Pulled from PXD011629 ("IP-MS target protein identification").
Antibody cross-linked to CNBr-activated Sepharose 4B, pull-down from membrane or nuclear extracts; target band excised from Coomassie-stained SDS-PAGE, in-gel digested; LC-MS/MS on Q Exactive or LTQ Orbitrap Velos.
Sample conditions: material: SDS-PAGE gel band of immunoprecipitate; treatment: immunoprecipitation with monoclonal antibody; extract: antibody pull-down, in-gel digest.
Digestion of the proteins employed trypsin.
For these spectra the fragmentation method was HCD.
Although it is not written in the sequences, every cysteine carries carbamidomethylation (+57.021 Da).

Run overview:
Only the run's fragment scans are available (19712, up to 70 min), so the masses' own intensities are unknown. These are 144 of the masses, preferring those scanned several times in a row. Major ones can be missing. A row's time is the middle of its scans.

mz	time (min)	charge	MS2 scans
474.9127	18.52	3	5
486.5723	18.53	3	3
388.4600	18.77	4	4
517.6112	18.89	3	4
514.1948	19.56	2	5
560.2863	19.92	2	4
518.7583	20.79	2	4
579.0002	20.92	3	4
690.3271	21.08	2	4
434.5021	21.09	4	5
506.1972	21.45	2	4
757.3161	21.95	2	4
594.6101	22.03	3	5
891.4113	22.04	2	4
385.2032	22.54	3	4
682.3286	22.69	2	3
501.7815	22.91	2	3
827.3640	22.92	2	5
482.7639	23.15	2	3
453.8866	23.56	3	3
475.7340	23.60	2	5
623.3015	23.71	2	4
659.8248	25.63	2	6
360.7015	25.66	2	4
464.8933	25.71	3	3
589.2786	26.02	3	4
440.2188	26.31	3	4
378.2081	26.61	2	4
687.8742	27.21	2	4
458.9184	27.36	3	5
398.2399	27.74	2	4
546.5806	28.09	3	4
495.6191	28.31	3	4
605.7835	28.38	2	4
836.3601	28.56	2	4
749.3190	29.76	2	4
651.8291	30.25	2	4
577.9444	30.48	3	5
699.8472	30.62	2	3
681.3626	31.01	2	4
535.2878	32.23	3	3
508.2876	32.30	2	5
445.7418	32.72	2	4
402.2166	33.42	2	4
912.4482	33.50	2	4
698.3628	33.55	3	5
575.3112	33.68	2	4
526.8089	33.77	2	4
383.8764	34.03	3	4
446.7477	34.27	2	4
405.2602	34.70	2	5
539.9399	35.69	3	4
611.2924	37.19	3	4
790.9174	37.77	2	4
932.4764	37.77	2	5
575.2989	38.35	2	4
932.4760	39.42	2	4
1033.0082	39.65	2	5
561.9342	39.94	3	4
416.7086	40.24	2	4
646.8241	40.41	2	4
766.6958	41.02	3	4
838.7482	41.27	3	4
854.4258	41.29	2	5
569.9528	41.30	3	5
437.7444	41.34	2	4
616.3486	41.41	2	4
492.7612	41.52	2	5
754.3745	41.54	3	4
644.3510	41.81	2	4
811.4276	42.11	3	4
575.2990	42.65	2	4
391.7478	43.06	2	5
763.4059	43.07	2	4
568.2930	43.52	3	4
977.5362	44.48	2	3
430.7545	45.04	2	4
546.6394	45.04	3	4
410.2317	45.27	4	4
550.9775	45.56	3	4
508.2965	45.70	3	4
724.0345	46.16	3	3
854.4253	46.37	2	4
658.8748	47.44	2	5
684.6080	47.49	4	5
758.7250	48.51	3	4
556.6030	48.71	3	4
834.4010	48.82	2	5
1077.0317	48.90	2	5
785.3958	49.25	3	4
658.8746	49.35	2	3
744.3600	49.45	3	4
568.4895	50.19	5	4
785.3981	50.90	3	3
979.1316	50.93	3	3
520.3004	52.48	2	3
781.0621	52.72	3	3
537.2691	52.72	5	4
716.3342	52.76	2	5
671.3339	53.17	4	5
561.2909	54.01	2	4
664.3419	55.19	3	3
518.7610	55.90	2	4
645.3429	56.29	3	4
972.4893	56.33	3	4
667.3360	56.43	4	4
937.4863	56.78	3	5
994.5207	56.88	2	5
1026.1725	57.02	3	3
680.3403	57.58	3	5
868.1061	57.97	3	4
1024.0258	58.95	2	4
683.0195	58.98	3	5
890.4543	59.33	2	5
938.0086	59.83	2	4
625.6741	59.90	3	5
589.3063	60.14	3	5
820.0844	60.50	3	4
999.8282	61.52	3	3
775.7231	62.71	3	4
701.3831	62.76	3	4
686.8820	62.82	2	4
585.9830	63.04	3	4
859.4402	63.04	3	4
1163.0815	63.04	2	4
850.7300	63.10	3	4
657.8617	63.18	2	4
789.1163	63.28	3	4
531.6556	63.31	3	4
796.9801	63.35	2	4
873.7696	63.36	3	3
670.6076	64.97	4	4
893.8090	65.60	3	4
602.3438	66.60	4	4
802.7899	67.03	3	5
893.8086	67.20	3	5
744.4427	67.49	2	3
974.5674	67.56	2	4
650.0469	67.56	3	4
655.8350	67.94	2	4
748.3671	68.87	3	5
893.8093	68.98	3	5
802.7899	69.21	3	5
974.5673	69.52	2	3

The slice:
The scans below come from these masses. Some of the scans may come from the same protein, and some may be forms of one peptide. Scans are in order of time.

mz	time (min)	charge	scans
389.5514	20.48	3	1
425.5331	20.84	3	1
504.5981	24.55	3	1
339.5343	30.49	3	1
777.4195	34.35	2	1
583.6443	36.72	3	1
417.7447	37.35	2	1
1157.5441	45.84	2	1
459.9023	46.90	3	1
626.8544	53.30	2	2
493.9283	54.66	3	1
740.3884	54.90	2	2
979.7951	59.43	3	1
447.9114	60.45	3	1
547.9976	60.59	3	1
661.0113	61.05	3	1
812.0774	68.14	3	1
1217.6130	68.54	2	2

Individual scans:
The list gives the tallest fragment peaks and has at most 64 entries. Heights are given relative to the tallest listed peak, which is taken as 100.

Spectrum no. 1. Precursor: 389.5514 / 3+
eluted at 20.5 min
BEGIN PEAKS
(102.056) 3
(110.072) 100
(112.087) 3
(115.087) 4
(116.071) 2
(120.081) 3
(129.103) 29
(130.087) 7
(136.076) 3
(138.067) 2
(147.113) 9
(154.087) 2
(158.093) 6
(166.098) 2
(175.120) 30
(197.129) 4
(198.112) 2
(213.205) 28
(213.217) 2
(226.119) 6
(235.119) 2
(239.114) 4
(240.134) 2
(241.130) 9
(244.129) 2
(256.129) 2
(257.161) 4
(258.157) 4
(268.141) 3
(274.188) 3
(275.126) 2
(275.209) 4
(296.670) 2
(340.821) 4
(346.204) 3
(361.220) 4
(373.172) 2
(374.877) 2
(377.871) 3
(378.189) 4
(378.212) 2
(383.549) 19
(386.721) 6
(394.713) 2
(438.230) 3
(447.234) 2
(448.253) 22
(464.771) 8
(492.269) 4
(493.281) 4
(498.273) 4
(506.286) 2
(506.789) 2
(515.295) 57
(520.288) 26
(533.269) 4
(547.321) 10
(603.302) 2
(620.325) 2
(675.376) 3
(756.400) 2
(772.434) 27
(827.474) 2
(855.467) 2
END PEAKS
Ranking:
* HTRPQVSSVR (prob. 0.99)
Protein: Thymidine kinase 2, mitochondrial (TK2, O00142, Homo sapiens)
Peak assignments: 110.072: imm H | 112.087: imm R-NH3 | 158.093: y1-NH3 | 175.120: y1 | 198.112: b3 2+ | 226.119: int(PQ) | 239.114: b2 | 257.161: y2-NH3 | 258.157: int(TR) | 274.188: y2 | 361.220: y3 | 378.189: b3-NH3 | 383.549: p-H2O 3+ | 386.721: y7 2+ | 394.713: b7-H2O 2+ | 438.230: b8-H2O 2+ | 447.234: b8 2+ | 448.253: y4 | 464.771: y8 2+ | 492.269: b4 | 506.286: y9-H2O 2+ | 506.789: y9-H2O 2+ iso1 | 515.295: y9 2+ | 547.321: y5 | 603.302: b5-NH3 | 620.325: b5 | 675.376: y6 | 772.434: y7

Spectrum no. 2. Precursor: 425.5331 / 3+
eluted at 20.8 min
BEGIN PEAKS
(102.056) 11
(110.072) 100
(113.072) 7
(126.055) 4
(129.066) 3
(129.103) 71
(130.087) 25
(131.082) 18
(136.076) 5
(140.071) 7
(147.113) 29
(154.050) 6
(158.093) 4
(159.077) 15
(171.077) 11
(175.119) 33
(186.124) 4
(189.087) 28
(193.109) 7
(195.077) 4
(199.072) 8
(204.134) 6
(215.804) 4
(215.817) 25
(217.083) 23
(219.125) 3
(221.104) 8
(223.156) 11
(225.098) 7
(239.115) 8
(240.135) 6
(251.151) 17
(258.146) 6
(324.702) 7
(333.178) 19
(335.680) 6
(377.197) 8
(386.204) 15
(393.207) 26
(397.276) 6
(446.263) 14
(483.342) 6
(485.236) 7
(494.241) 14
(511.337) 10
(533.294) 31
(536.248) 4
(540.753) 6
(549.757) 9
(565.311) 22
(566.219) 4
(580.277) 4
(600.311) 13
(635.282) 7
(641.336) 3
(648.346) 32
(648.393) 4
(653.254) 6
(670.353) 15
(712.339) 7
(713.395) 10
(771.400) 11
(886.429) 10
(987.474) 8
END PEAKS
Ranking:
* ASETDTHSIGEK (prob. 0.99)
Protein: BCL2/adenovirus E1B 19 kDa protein-interacting protein 3 (BNIP3, Q12983, Homo sapiens)
Peak assignments: 102.056: imm E | 110.072: imm H | 129.103: y1-H2O | 130.087: y1-NH3 | 131.082: a2 | 147.113: y1 | 159.077: b2 | 189.087: int(SE-CO) | 199.072: int(SE-H2O) | 217.083: int(SE) | 221.104: int(TH-H2O) | 225.098: int(HS) | 239.115: int(TH) | 258.146: y2-H2O | 333.178: y3 | 335.680: y6 2+ | 377.197: y7-H2O 2+ | 386.204: y7 2+ | 446.263: y4 | 485.236: y9-H2O 2+ | 494.241: y9 2+ | 533.294: y5 | 549.757: y10-H2O 2+ | 670.353: y6 | 771.400: y7 | 886.429: y8 | 987.474: y9

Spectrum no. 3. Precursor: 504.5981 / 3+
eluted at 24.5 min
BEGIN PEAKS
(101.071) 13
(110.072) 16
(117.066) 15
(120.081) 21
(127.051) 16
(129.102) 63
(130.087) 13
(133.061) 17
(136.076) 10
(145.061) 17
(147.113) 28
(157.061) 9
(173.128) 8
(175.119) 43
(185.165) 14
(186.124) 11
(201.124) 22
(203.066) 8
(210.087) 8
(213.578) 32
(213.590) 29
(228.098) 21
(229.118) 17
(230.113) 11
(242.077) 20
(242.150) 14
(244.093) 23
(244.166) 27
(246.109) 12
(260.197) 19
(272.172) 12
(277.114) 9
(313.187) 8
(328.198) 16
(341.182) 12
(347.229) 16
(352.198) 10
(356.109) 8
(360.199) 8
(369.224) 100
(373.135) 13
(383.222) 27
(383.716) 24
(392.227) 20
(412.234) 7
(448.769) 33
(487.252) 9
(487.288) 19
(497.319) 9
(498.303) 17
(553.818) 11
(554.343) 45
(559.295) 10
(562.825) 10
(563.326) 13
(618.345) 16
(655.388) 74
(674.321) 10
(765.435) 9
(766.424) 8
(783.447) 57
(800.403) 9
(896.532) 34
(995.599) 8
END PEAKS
Ranking:
* GSDQEVIQTGKPPR (prob. 0.99)
Protein: Phosphoinositide 3-kinase regulatory subunit 4 (PIK3R4, Q99570, Homo sapiens)
Peak assignments: 101.071: imm Q | 117.066: a2 | 127.051: b2-H2O | 145.061: b2 | 175.119: y1 | 186.124: int(GK) | 201.124: int(EV-CO) | 203.066: int(SD) | 229.118: int(EV) | 230.113: int(QT) | 242.077: b3-H2O | 242.150: int(IQ) | 244.093: int(DQ) | 272.172: y2 | 328.198: y6 2+ | 352.198: y3-NH3 | 369.224: y3 | 373.135: int(DQE) | 383.222: y7-H2O 2+ | 383.716: y7-NH3 2+ | 392.227: y7 2+ | 448.769: y8 2+ | 497.319: y4 | 498.303: y9 2+ | 553.818: y10-H2O 2+ | 554.343: y5 | 562.825: y10 2+ | 563.326: y10 2+ iso1 | 618.345: y11-NH3 2+ | 655.388: y6 | 765.435: y7-H2O | 766.424: y7-NH3 | 783.447: y7 | 896.532: y8 | 995.599: y9

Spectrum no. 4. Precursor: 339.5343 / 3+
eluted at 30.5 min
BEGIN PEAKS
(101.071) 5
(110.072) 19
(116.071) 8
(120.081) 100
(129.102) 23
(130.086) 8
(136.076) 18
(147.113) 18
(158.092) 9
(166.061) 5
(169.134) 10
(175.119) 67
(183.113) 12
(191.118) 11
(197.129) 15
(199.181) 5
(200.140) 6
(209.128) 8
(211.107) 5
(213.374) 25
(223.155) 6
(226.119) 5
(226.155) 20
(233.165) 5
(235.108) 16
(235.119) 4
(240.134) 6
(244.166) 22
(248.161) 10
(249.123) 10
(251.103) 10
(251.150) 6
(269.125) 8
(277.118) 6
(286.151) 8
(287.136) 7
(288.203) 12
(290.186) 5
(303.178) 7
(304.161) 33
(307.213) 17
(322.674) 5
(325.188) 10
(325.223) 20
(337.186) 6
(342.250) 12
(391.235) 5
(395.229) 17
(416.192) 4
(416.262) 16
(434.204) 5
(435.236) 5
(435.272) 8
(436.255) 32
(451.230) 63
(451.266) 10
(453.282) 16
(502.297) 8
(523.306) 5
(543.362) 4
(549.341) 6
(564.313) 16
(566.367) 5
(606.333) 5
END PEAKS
Ranking:
* KPVQIFER (prob. 0.99)
Protein: Deoxyguanosine kinase, mitochondrial (DGUOK, Q16854, Homo sapiens)
Peak assignments: 101.071: imm Q | 120.081: imm F | 158.092: y1-NH3 | 169.134: int(PV-CO) | 175.119: y1 | 197.129: int(PV) | 209.128: b2-NH3 | 226.119: y3 2+ | 226.155: b2 | 249.123: int(FE-CO) | 277.118: int(FE) | 286.151: y2-H2O | 287.136: y2-NH3 | 304.161: y2 | 307.213: b3-H2O | 325.188: int(PVQ) | 325.223: b3 | 434.204: y3-NH3 | 435.272: b4-H2O | 436.255: b4-NH3 | 451.230: y3 | 453.282: b4 | 549.341: b5-NH3 | 564.313: y4 | 566.367: b5

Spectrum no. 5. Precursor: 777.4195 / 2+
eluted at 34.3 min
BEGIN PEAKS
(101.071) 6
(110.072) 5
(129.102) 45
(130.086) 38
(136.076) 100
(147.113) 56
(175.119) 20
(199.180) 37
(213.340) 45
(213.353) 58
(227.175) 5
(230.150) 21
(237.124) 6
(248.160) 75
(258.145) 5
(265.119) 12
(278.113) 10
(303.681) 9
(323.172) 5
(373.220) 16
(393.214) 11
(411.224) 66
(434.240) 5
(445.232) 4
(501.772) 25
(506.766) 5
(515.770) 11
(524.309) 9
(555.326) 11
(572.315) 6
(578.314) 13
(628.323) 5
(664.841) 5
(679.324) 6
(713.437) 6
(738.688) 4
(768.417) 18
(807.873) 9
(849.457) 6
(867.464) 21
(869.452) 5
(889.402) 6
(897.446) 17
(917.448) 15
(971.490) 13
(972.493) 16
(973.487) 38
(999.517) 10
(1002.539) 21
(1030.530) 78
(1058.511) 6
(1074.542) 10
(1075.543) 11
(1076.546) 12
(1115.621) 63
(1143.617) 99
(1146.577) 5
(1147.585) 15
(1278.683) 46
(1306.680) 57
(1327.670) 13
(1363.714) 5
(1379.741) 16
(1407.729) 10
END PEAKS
Ranking:
* LIGDRPNTYIYTK (prob. 0.99)
Protein: Fatty acyl-CoA reductase 1 (FAR1, Q8WVX9, Homo sapiens)
Peak assignments: 129.102: y1-H2O | 130.086: y1-NH3 | 136.076: imm Y | 147.113: y1 | 199.180: a2 | 227.175: b2 | 230.150: y2-H2O | 237.124: int(TY-CO) | 248.160: y2 | 265.119: int(TY) | 393.214: y3-H2O | 411.224: y3 | 434.240: b8 2+ | 506.766: b9-H2O 2+ | 515.770: b9 2+ | 524.309: y4 | 555.326: b5 | 572.315: b10 2+ | 578.314: y9 2+ | 768.417: p-H2O 2+ | 849.457: b8-H2O | 867.464: b8 | 999.517: y8 | 1002.539: a9 | 1030.530: b9 | 1115.621: a10 | 1143.617: b10 | 1278.683: a11 | 1306.680: b11 | 1327.670: y11 | 1379.741: a12 | 1407.729: b12

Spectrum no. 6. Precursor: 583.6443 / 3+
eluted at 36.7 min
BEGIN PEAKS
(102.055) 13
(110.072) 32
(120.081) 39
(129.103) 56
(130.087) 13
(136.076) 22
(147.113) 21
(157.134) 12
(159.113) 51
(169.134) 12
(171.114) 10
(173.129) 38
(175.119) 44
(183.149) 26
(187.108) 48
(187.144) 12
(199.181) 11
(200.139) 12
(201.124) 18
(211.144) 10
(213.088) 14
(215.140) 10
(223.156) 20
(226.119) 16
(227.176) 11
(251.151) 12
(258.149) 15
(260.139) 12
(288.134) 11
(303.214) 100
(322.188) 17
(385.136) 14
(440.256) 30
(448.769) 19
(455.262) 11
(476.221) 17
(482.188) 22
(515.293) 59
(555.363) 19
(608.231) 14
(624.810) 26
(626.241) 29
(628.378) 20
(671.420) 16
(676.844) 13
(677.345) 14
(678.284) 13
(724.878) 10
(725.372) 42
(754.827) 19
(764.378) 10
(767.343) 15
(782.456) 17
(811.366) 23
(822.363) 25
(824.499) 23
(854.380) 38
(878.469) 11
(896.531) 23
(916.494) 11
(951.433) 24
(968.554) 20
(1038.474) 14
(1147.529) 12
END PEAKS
Ranking:
* SVLPPDGN(deam)GSPVLPDKR (prob. 0.90)
Protein: ADP-ribosylation factor-like protein 6-interacting protein 6 (ARL6IP6, Q8N6S5, Homo sapiens)
Peak assignments: 159.113: a2 | 175.119: y1 | 187.108: b2 | 258.149: y4 2+ | 303.214: y2 | 385.136: int(PDGN(deam)) | 482.188: int(PPDGN(deam)) | 515.293: y4 | 628.378: y5 | 676.844: y13 2+ | 677.345: y13 2+ iso1 | 725.372: y14 2+ | 824.499: y7 | 968.554: y9

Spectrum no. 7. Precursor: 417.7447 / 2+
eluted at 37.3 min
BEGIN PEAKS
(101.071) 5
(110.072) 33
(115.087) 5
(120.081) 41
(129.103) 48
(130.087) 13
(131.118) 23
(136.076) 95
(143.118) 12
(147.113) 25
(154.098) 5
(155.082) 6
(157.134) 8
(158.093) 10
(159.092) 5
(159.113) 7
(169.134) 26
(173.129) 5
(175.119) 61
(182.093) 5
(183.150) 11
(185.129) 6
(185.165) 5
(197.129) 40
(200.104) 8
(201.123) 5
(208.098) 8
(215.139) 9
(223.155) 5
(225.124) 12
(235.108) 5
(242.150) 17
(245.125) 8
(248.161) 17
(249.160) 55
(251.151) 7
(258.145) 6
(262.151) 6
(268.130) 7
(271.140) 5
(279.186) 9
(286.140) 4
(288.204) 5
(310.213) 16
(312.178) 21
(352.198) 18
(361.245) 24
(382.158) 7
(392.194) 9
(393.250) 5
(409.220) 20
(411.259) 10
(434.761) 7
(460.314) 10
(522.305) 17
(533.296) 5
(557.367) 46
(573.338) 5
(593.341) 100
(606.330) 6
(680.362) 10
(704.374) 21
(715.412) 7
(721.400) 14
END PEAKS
Ranking:
* LQAIFSR (prob. 0.99)
Protein: Peroxisomal ATPase PEX6 (PEX6, Q13608, Homo sapiens)
Peak assignments: 101.071: imm Q | 120.081: imm F | 158.093: y1-NH3 | 175.119: y1 | 225.124: b2-NH3 | 242.150: b2 | 245.125: y2-NH3 | 262.151: y2 | 352.198: y6-H2O 2+ | 392.194: y3-NH3 | 409.220: y3 | 522.305: y4 | 573.338: b5 | 593.341: y5 | 704.374: y6-NH3 | 721.400: y6

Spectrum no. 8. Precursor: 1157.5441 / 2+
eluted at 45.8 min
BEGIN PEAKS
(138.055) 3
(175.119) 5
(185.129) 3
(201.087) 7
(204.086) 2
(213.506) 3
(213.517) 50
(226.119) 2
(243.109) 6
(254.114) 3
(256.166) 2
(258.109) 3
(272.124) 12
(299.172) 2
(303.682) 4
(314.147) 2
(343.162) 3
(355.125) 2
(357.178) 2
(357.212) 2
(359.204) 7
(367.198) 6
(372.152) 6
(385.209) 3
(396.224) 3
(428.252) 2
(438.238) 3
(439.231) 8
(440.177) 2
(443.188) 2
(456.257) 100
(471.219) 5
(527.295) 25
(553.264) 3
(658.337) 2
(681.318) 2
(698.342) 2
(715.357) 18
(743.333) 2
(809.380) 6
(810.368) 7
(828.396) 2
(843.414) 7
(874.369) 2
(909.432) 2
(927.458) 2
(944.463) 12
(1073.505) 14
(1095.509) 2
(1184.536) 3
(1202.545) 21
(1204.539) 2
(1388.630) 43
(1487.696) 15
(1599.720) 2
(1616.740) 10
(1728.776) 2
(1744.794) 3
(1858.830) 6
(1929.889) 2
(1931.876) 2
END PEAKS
Ranking:
* EAALANQEVWEETQGMAPPSR (prob. 0.99)
Protein: HAUS augmin-like complex subunit 8 (HAUS8, Q9BT25, Homo sapiens)
Peak assignments: 175.119: y1 | 185.129: int(AL) | 201.087: b2 | 243.109: int(NQ) | 254.114: b3-H2O | 256.166: int(AAL) | 258.109: int(QE) | 272.124: b3 | 299.172: int(LAN) | 314.147: int(ANQ) | 357.178: int(QEV) | 357.212: a4 | 359.204: y3 | 367.198: b4-H2O | 372.152: int(NQE) | 385.209: b4 | 438.238: b5-H2O | 439.231: y4-NH3 | 443.188: int(ANQE) | 456.257: y4 | 471.219: int(NQEV) | 527.295: y5 | 553.264: b6-NH3 | 658.337: y6 | 681.318: b7-NH3 | 698.342: b7 | 715.357: y7 | 809.380: b8-H2O | 810.368: b8-NH3 | 843.414: y8 | 909.432: b9-NH3 | 944.463: y9 | 1073.505: y10 | 1095.509: b10-NH3 | 1184.536: y11-H2O | 1202.545: y11 | 1388.630: y12 | 1487.696: y13 | 1599.720: b14 | 1616.740: y14 | 1744.794: y15 | 1858.830: b17 | 1929.889: y17

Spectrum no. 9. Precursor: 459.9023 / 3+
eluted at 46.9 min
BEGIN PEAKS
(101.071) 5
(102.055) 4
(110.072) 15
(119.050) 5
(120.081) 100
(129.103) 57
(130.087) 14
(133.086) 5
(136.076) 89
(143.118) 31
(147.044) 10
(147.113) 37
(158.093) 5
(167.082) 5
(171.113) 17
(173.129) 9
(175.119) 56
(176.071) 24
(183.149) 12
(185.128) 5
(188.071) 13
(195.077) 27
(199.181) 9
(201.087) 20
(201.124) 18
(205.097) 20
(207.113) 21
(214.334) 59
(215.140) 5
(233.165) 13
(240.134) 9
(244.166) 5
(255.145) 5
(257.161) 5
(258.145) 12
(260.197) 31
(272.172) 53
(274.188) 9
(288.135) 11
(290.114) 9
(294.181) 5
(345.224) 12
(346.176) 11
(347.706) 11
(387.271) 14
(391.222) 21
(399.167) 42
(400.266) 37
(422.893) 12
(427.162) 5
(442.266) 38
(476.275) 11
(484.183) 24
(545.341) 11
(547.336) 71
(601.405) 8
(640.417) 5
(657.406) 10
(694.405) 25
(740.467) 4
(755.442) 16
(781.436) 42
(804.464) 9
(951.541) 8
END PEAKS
Ranking: unidentified

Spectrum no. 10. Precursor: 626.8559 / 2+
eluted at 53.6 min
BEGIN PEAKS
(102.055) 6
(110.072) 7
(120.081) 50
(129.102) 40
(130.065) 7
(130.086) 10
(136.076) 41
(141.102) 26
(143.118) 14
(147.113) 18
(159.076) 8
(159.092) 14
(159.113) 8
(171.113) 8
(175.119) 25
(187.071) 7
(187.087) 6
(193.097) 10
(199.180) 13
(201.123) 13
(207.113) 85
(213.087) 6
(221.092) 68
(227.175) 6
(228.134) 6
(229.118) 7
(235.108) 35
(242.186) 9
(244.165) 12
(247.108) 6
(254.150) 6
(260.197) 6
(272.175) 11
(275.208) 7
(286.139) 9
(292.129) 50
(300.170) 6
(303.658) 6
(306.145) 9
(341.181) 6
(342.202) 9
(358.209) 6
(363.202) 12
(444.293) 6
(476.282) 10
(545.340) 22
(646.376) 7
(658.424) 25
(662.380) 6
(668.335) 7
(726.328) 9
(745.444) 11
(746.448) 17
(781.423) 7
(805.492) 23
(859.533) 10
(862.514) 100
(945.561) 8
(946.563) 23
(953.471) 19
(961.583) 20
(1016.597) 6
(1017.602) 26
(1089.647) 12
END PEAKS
Ranking:
* YGAVGFITVVAR (prob. 0.99)
Protein: Phosphoinositide 3-kinase regulatory subunit 4 (PIK3R4, Q99570, Homo sapiens)
Peak assignments: 120.081: imm F | 136.076: imm Y | 143.118: int(AV-CO) | 171.113: int(AV) | 175.119: y1 | 193.097: a2 | 201.123: int(TV) | 221.092: b2 | 228.134: int(GAV) | 292.129: b3 | 444.293: y4 | 545.340: y5 | 658.424: y6 | 805.492: y7 | 862.514: y8 | 961.583: y9 | 1089.647: y11

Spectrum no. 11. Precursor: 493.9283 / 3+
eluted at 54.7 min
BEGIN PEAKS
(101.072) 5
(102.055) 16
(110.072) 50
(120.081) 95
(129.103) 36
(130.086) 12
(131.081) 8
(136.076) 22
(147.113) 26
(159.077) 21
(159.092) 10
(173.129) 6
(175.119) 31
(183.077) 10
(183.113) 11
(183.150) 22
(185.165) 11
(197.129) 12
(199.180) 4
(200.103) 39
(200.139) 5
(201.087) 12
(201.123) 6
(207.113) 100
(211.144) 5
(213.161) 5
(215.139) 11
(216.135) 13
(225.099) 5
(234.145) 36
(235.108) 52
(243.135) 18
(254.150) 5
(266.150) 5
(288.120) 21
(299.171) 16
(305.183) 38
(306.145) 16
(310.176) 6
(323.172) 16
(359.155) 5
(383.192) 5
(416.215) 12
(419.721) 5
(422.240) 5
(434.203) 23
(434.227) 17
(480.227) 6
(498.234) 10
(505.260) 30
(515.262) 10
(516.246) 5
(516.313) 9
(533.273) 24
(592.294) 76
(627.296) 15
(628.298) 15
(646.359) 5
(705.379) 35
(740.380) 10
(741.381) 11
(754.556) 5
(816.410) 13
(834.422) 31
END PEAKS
Ranking:
* SFAQVLELSAEASK (prob. 0.99)
Protein: HAUS augmin-like complex subunit 8 (HAUS8, Q9BT25, Homo sapiens)
Peak assignments: 101.072: imm Q | 102.055: imm E | 120.081: imm F | 129.103: y1-H2O | 130.086: y1-NH3 | 131.081: int(SA-CO) | 147.113: y1 | 159.077: int(SA) | 173.129: int(LS-CO) | 183.077: int(AE-H2O) | 183.113: int(LS-H2O) | 185.165: int(VL-CO) | 200.103: int(AQ) | 201.087: int(AE) | 201.123: int(LS) | 207.113: a2 | 213.161: int(VL) | 215.139: int(LE-CO) | 216.135: y2-H2O | 234.145: y2 | 235.108: b2 | 243.135: int(LE) | 288.120: int(SAE) | 299.171: int(AQV) | 305.183: y3 | 306.145: b3 | 359.155: int(SAEA) | 416.215: y4-H2O | 434.203: b4 | 434.227: y4 | 505.260: y5 | 515.262: b5-H2O | 516.246: b5-NH3 | 533.273: b5 | 592.294: y6 | 646.359: b6 | 705.379: y7 | 816.410: y8-H2O | 834.422: y8

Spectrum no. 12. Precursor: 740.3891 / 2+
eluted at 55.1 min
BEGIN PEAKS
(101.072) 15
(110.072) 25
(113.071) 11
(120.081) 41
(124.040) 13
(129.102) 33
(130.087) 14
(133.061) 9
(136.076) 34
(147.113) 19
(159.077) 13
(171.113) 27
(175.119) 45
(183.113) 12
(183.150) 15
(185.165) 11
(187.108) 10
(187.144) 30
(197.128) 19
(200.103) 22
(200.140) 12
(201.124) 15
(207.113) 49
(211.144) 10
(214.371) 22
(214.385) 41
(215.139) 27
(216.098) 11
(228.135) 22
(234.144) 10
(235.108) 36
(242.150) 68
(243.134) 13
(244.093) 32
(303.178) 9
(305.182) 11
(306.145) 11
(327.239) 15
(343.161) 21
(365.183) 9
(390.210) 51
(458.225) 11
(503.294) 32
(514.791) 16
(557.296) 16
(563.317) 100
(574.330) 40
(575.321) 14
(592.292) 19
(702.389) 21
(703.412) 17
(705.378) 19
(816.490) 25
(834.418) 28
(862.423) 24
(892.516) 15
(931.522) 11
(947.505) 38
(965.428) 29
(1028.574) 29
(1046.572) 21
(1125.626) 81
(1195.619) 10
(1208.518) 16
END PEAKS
Same neutral mass as scan 11, at another charge and at about the same time. Shared peaks include that scan's b2, b3, y1, y2, y3, y6, y7 and y8.
Ranking:
* SFAQVLELSAEASK (prob. 0.99)
Protein: HAUS augmin-like complex subunit 8 (HAUS8, Q9BT25, Homo sapiens)
Peak assignments: 101.072: imm Q | 120.081: imm F | 129.102: y1-H2O | 130.087: y1-NH3 | 147.113: y1 | 207.113: a2 | 234.144: y2 | 235.108: b2 | 305.182: y3 | 306.145: b3 | 592.292: y6 | 705.378: y7 | 834.418: y8 | 947.505: y9

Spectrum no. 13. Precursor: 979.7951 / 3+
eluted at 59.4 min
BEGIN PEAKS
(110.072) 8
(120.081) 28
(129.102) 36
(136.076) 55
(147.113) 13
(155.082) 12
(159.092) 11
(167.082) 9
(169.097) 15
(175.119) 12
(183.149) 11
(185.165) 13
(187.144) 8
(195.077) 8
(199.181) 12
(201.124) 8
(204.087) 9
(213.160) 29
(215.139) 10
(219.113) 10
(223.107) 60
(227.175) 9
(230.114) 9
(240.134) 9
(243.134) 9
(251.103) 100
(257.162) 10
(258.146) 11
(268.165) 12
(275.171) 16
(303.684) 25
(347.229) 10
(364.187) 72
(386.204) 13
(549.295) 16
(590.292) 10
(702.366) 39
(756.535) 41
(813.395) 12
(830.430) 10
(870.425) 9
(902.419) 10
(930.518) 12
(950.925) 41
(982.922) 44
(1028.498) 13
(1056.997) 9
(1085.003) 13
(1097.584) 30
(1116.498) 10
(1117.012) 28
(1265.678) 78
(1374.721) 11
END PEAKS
Ranking:
* SYILTQGPLPNTCGHFWEM(ox)VWEQK (prob. 0.90)
Protein: Tyrosine-protein phosphatase non-receptor type 1 (PTPN1, P18031, Homo sapiens)
Peak assignments: 110.072: imm H | 120.081: imm F | 129.102: y1-H2O | 136.076: imm Y | 147.113: y1 | 155.082: int(GP) | 159.092: imm W | 187.144: int(LT-CO) | 199.181: int(IL-CO) | 215.139: int(LT) | 223.107: a2 | 227.175: int(IL) | 230.114: int(TQ) | 251.103: b2 | 258.146: y2-NH3 | 268.165: int(GPL) | 275.171: y2 | 364.187: b3 | 386.204: y3-H2O | 590.292: y4 | 950.925: y15-CH4SO 2+ | 982.922: y15 2+ | 1116.498: y18 2+
Another precursor seems to contribute: QKGDTPASATAPTEAAQIISAAGDTLSVPAPAVQPEESLK [z=4] - 257.162: b2 | 347.229: y3 | 702.366: y6 | 1028.498: b11 | 1097.584: y10 | 1265.678: y12

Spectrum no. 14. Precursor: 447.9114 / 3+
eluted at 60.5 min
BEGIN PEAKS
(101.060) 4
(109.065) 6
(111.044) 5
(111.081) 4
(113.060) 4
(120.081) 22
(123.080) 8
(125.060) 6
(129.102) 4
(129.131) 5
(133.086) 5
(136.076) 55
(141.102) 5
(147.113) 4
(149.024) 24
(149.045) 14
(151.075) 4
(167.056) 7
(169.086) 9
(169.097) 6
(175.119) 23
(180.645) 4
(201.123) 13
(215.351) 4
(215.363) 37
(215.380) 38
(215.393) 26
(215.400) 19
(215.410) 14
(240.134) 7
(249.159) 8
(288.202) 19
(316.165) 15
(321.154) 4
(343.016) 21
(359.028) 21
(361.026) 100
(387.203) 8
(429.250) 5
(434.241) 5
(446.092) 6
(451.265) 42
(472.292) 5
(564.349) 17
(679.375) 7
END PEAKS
Ranking:
* APAFLYDIYLR (prob. 0.99)
Protein: Fatty acyl-CoA reductase 1 (FAR1, Q8WVX9, Homo sapiens)
Peak assignments: 120.081: imm F | 136.076: imm Y | 141.102: a2 | 169.097: b2 | 175.119: y1 | 240.134: b3 | 288.202: y2 | 316.165: int(PAF) | 387.203: b4 | 429.250: int(PAFL) | 434.241: y3-NH3 | 451.265: y3 | 564.349: y4 | 679.375: y5

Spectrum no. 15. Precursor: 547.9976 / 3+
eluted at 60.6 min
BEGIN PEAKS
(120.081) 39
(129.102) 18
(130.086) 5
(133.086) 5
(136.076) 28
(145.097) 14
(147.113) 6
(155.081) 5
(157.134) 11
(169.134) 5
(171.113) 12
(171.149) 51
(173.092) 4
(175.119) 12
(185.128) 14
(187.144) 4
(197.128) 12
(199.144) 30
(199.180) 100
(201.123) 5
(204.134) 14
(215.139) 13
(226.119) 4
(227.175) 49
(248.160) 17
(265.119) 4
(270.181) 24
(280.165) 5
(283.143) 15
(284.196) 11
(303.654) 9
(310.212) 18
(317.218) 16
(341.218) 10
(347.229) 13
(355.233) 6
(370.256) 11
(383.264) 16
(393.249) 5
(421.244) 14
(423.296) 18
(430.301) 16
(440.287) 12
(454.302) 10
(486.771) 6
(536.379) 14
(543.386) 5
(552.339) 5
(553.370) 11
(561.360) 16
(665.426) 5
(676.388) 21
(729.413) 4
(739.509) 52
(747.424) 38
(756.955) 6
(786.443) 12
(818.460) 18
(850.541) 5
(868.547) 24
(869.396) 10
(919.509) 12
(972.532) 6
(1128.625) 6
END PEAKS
Ranking:
* VVALIGVATAADTLVTK (prob. 0.99)
Protein: Palmitoyl-protein thioesterase ABHD10, mitochondrial (ABHD10, Q9NUJ1, Homo sapiens)
Peak assignments: 129.102: y1-H2O | 130.086: y1-NH3 | 147.113: y1 | 171.149: a2 | 199.144: b2 | 248.160: y2 | 270.181: b3 | 284.196: int(VAL) | 341.218: int(IGVA) | 347.229: y3 | 355.233: int(ALIG) | 383.264: b4 | 486.771: y10-H2O 2+ | 553.370: b6 | 561.360: y5 | 676.388: y6 | 729.413: y7-H2O | 747.424: y7 | 818.460: y8 | 919.509: y9 | 972.532: y10-H2O | 1128.625: y12-H2O
Another precursor seems to contribute: LLEPVLLLGK [z=2] - 204.134: y2 | 227.175: b2 | 317.218: y3 | 430.301: y4 | 543.386: y5 | 552.339: b5 | 665.426: b6 | 739.509: y7 | 868.547: y8

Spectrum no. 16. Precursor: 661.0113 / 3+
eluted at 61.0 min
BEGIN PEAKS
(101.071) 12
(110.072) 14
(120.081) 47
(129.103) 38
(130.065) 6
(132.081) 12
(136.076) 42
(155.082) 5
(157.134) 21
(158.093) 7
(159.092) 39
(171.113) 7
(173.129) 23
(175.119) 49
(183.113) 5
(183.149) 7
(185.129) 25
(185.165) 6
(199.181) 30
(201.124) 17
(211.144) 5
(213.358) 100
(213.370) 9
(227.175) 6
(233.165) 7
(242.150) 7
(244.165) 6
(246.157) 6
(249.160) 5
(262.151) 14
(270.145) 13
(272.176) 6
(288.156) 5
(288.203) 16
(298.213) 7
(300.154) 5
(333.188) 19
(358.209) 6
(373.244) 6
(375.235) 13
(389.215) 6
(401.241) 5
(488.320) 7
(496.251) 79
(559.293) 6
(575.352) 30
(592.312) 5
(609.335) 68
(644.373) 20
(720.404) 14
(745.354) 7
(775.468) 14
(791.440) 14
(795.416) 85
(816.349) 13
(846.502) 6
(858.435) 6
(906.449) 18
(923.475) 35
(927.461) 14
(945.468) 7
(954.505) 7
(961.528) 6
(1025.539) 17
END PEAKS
Ranking:
* ADIKEMGLSLQWLYSAR (prob. 0.98)
Protein: Transferrin receptor protein 1 (TFRC, P02786, Homo sapiens)
Peak assignments: 101.071: imm Q | 136.076: imm Y | 158.093: y1-NH3 | 159.092: imm W | 171.113: int(GL) | 173.129: int(LS-CO) | 175.119: y1 | 183.113: int(LS-H2O) | 201.124: int(LS) | 242.150: int(LQ) | 246.157: y2 | 270.145: b5-H2O 2+ | 300.154: b3 | 333.188: y3 | 496.251: y4 | 592.312: y5-NH3 | 609.335: y5 | 745.354: b7 | 795.416: y6 | 858.435: b8 | 906.449: y7-NH3 | 923.475: y7 | 927.461: b9-H2O | 945.468: b9

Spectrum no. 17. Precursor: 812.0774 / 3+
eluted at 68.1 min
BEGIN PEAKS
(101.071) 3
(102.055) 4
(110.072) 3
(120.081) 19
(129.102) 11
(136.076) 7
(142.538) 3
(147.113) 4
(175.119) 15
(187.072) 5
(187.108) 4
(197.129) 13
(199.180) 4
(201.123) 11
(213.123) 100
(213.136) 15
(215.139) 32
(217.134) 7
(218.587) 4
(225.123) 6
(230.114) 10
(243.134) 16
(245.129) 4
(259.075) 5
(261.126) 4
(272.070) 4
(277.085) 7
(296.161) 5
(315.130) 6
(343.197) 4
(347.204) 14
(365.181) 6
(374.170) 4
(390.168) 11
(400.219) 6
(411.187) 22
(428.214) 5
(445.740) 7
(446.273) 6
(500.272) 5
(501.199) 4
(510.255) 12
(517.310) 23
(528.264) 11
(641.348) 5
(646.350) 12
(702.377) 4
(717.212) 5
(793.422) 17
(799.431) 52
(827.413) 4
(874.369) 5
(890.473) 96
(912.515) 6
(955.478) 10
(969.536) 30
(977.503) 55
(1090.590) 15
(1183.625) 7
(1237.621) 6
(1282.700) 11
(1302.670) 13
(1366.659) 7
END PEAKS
Ranking:
* ELADVLDAQIEM(ox)LSPFEAVATR (prob. 0.99)
Protein: HAUS augmin-like complex subunit 8 (HAUS8, Q9BT25, Homo sapiens)
Peak assignments: 101.071: imm Q | 102.055: a1 | 120.081: imm F | 175.119: y1 | 187.072: int(AD) | 201.123: int(LS) | 215.139: a2 | 217.134: int(PF-CO) | 225.123: b2-H2O | 243.134: b2 | 245.129: int(PF) | 259.075: int(EM(ox)-H2O) | 261.126: int(M(ox)L) | 277.085: int(EM(ox)) | 296.161: b3-H2O | 315.130: int(DAQ) | 343.197: int(AVAT) | 347.204: y3 | 374.170: int(PFE) | 390.168: int(IEM(ox)) | 411.187: b4-H2O | 428.214: int(LDAQ) | 445.740: y8 2+ | 446.273: y4 | 500.272: a5 | 510.255: b5-H2O | 517.310: y5 | 528.264: b5 | 641.348: b6 | 646.350: y6 | 793.422: y7 | 827.413: b8 | 890.473: y8 | 955.478: b9 | 977.503: y9 | 1090.590: y10 | 1237.621: y11 | 1302.670: y12-CH4SO | 1366.659: y12

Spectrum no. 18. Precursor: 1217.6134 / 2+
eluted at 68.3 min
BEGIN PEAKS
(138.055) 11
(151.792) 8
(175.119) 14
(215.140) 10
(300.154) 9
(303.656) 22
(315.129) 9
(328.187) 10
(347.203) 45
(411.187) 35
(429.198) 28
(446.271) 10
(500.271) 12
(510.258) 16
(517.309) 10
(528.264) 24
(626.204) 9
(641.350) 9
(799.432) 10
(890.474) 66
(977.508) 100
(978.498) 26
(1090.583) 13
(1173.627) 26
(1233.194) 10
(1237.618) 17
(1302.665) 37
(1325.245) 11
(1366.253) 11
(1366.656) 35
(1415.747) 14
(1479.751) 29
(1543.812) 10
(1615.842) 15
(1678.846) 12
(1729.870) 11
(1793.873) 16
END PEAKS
The same neutral mass as scan 17, in a different charge state and at about the same time. The peaks in common include that scan's y3, y4, y5, y8, y9, y10, y11 and y12.
Ranking:
* ELADVLDAQIEM(ox)LSPFEAVATR (prob. 0.99)
Protein: HAUS augmin-like complex subunit 8 (HAUS8, Q9BT25, Homo sapiens)
Peak assignments: 175.119: y1 | 215.140: a2 | 300.154: int(LAD) | 315.129: int(DAQ) | 328.187: int(DVL) | 347.203: y3 | 411.187: b4-H2O | 429.198: b4 | 446.271: y4 | 500.271: a5 | 510.258: b5-H2O | 517.309: y5 | 528.264: b5 | 641.350: b6 | 890.474: y8 | 977.508: y9 | 1090.583: y10 | 1173.627: y11-CH4SO | 1237.618: y11 | 1302.665: y12-CH4SO | 1366.656: y12 | 1415.747: y13-CH4SO | 1479.751: y13 | 1543.812: y14-CH4SO | 1678.846: y15 | 1729.870: y16-CH4SO | 1793.873: y16

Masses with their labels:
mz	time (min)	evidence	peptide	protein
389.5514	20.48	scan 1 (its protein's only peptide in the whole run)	HTRPQVSSVR	TK2 (rests on one peptide)
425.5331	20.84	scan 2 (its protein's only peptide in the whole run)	ASETDTHSIGEK	BNIP3 (rests on one peptide)
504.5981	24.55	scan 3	GSDQEVIQTGKPPR	PIK3R4
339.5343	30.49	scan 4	KPVQIFER	DGUOK
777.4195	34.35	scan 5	LIGDRPNTYIYTK	FAR1
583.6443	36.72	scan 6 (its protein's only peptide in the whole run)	SVLPPDGN(deam)GSPVLPDKR	ARL6IP6 (rests on one peptide)
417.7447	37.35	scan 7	LQAIFSR	PEX6
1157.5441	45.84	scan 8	EAALANQEVWEETQGMAPPSR	HAUS8
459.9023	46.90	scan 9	unlabelled	-
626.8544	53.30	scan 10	YGAVGFITVVAR	PIK3R4
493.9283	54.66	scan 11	SFAQVLELSAEASK	HAUS8
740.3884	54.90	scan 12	SFAQVLELSAEASK	HAUS8
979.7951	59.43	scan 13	SYILTQGPLPNTCGHFWEM(ox)VWEQK	PTPN1
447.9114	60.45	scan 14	APAFLYDIYLR	FAR1
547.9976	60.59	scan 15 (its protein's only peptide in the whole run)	VVALIGVATAADTLVTK	ABHD10 (rests on one peptide)
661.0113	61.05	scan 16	ADIKEMGLSLQWLYSAR	TFRC
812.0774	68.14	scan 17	ELADVLDAQIEM(ox)LSPFEAVATR	HAUS8
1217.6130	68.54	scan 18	ELADVLDAQIEM(ox)LSPFEAVATR	HAUS8

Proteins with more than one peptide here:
- Scans 3 and 10: 2 peptides of Phosphoinositide 3-kinase regulatory subunit 4 (PIK3R4, Q99570, Homo sapiens). These scans cover residues 673-684 and 878-891 of its 1358 residues.
- Scans 5 and 14: 2 peptides of Fatty acyl-CoA reductase 1 (FAR1, Q8WVX9, Homo sapiens). These scans cover residues 196-208 and 359-369 of its 515 residues.
- Scans 8, 11, 12, 17 and 18: 3 peptides of HAUS augmin-like complex subunit 8 (HAUS8, Q9BT25, Homo sapiens). These scans cover residues 207-228 and 311-345 of its 410 residues.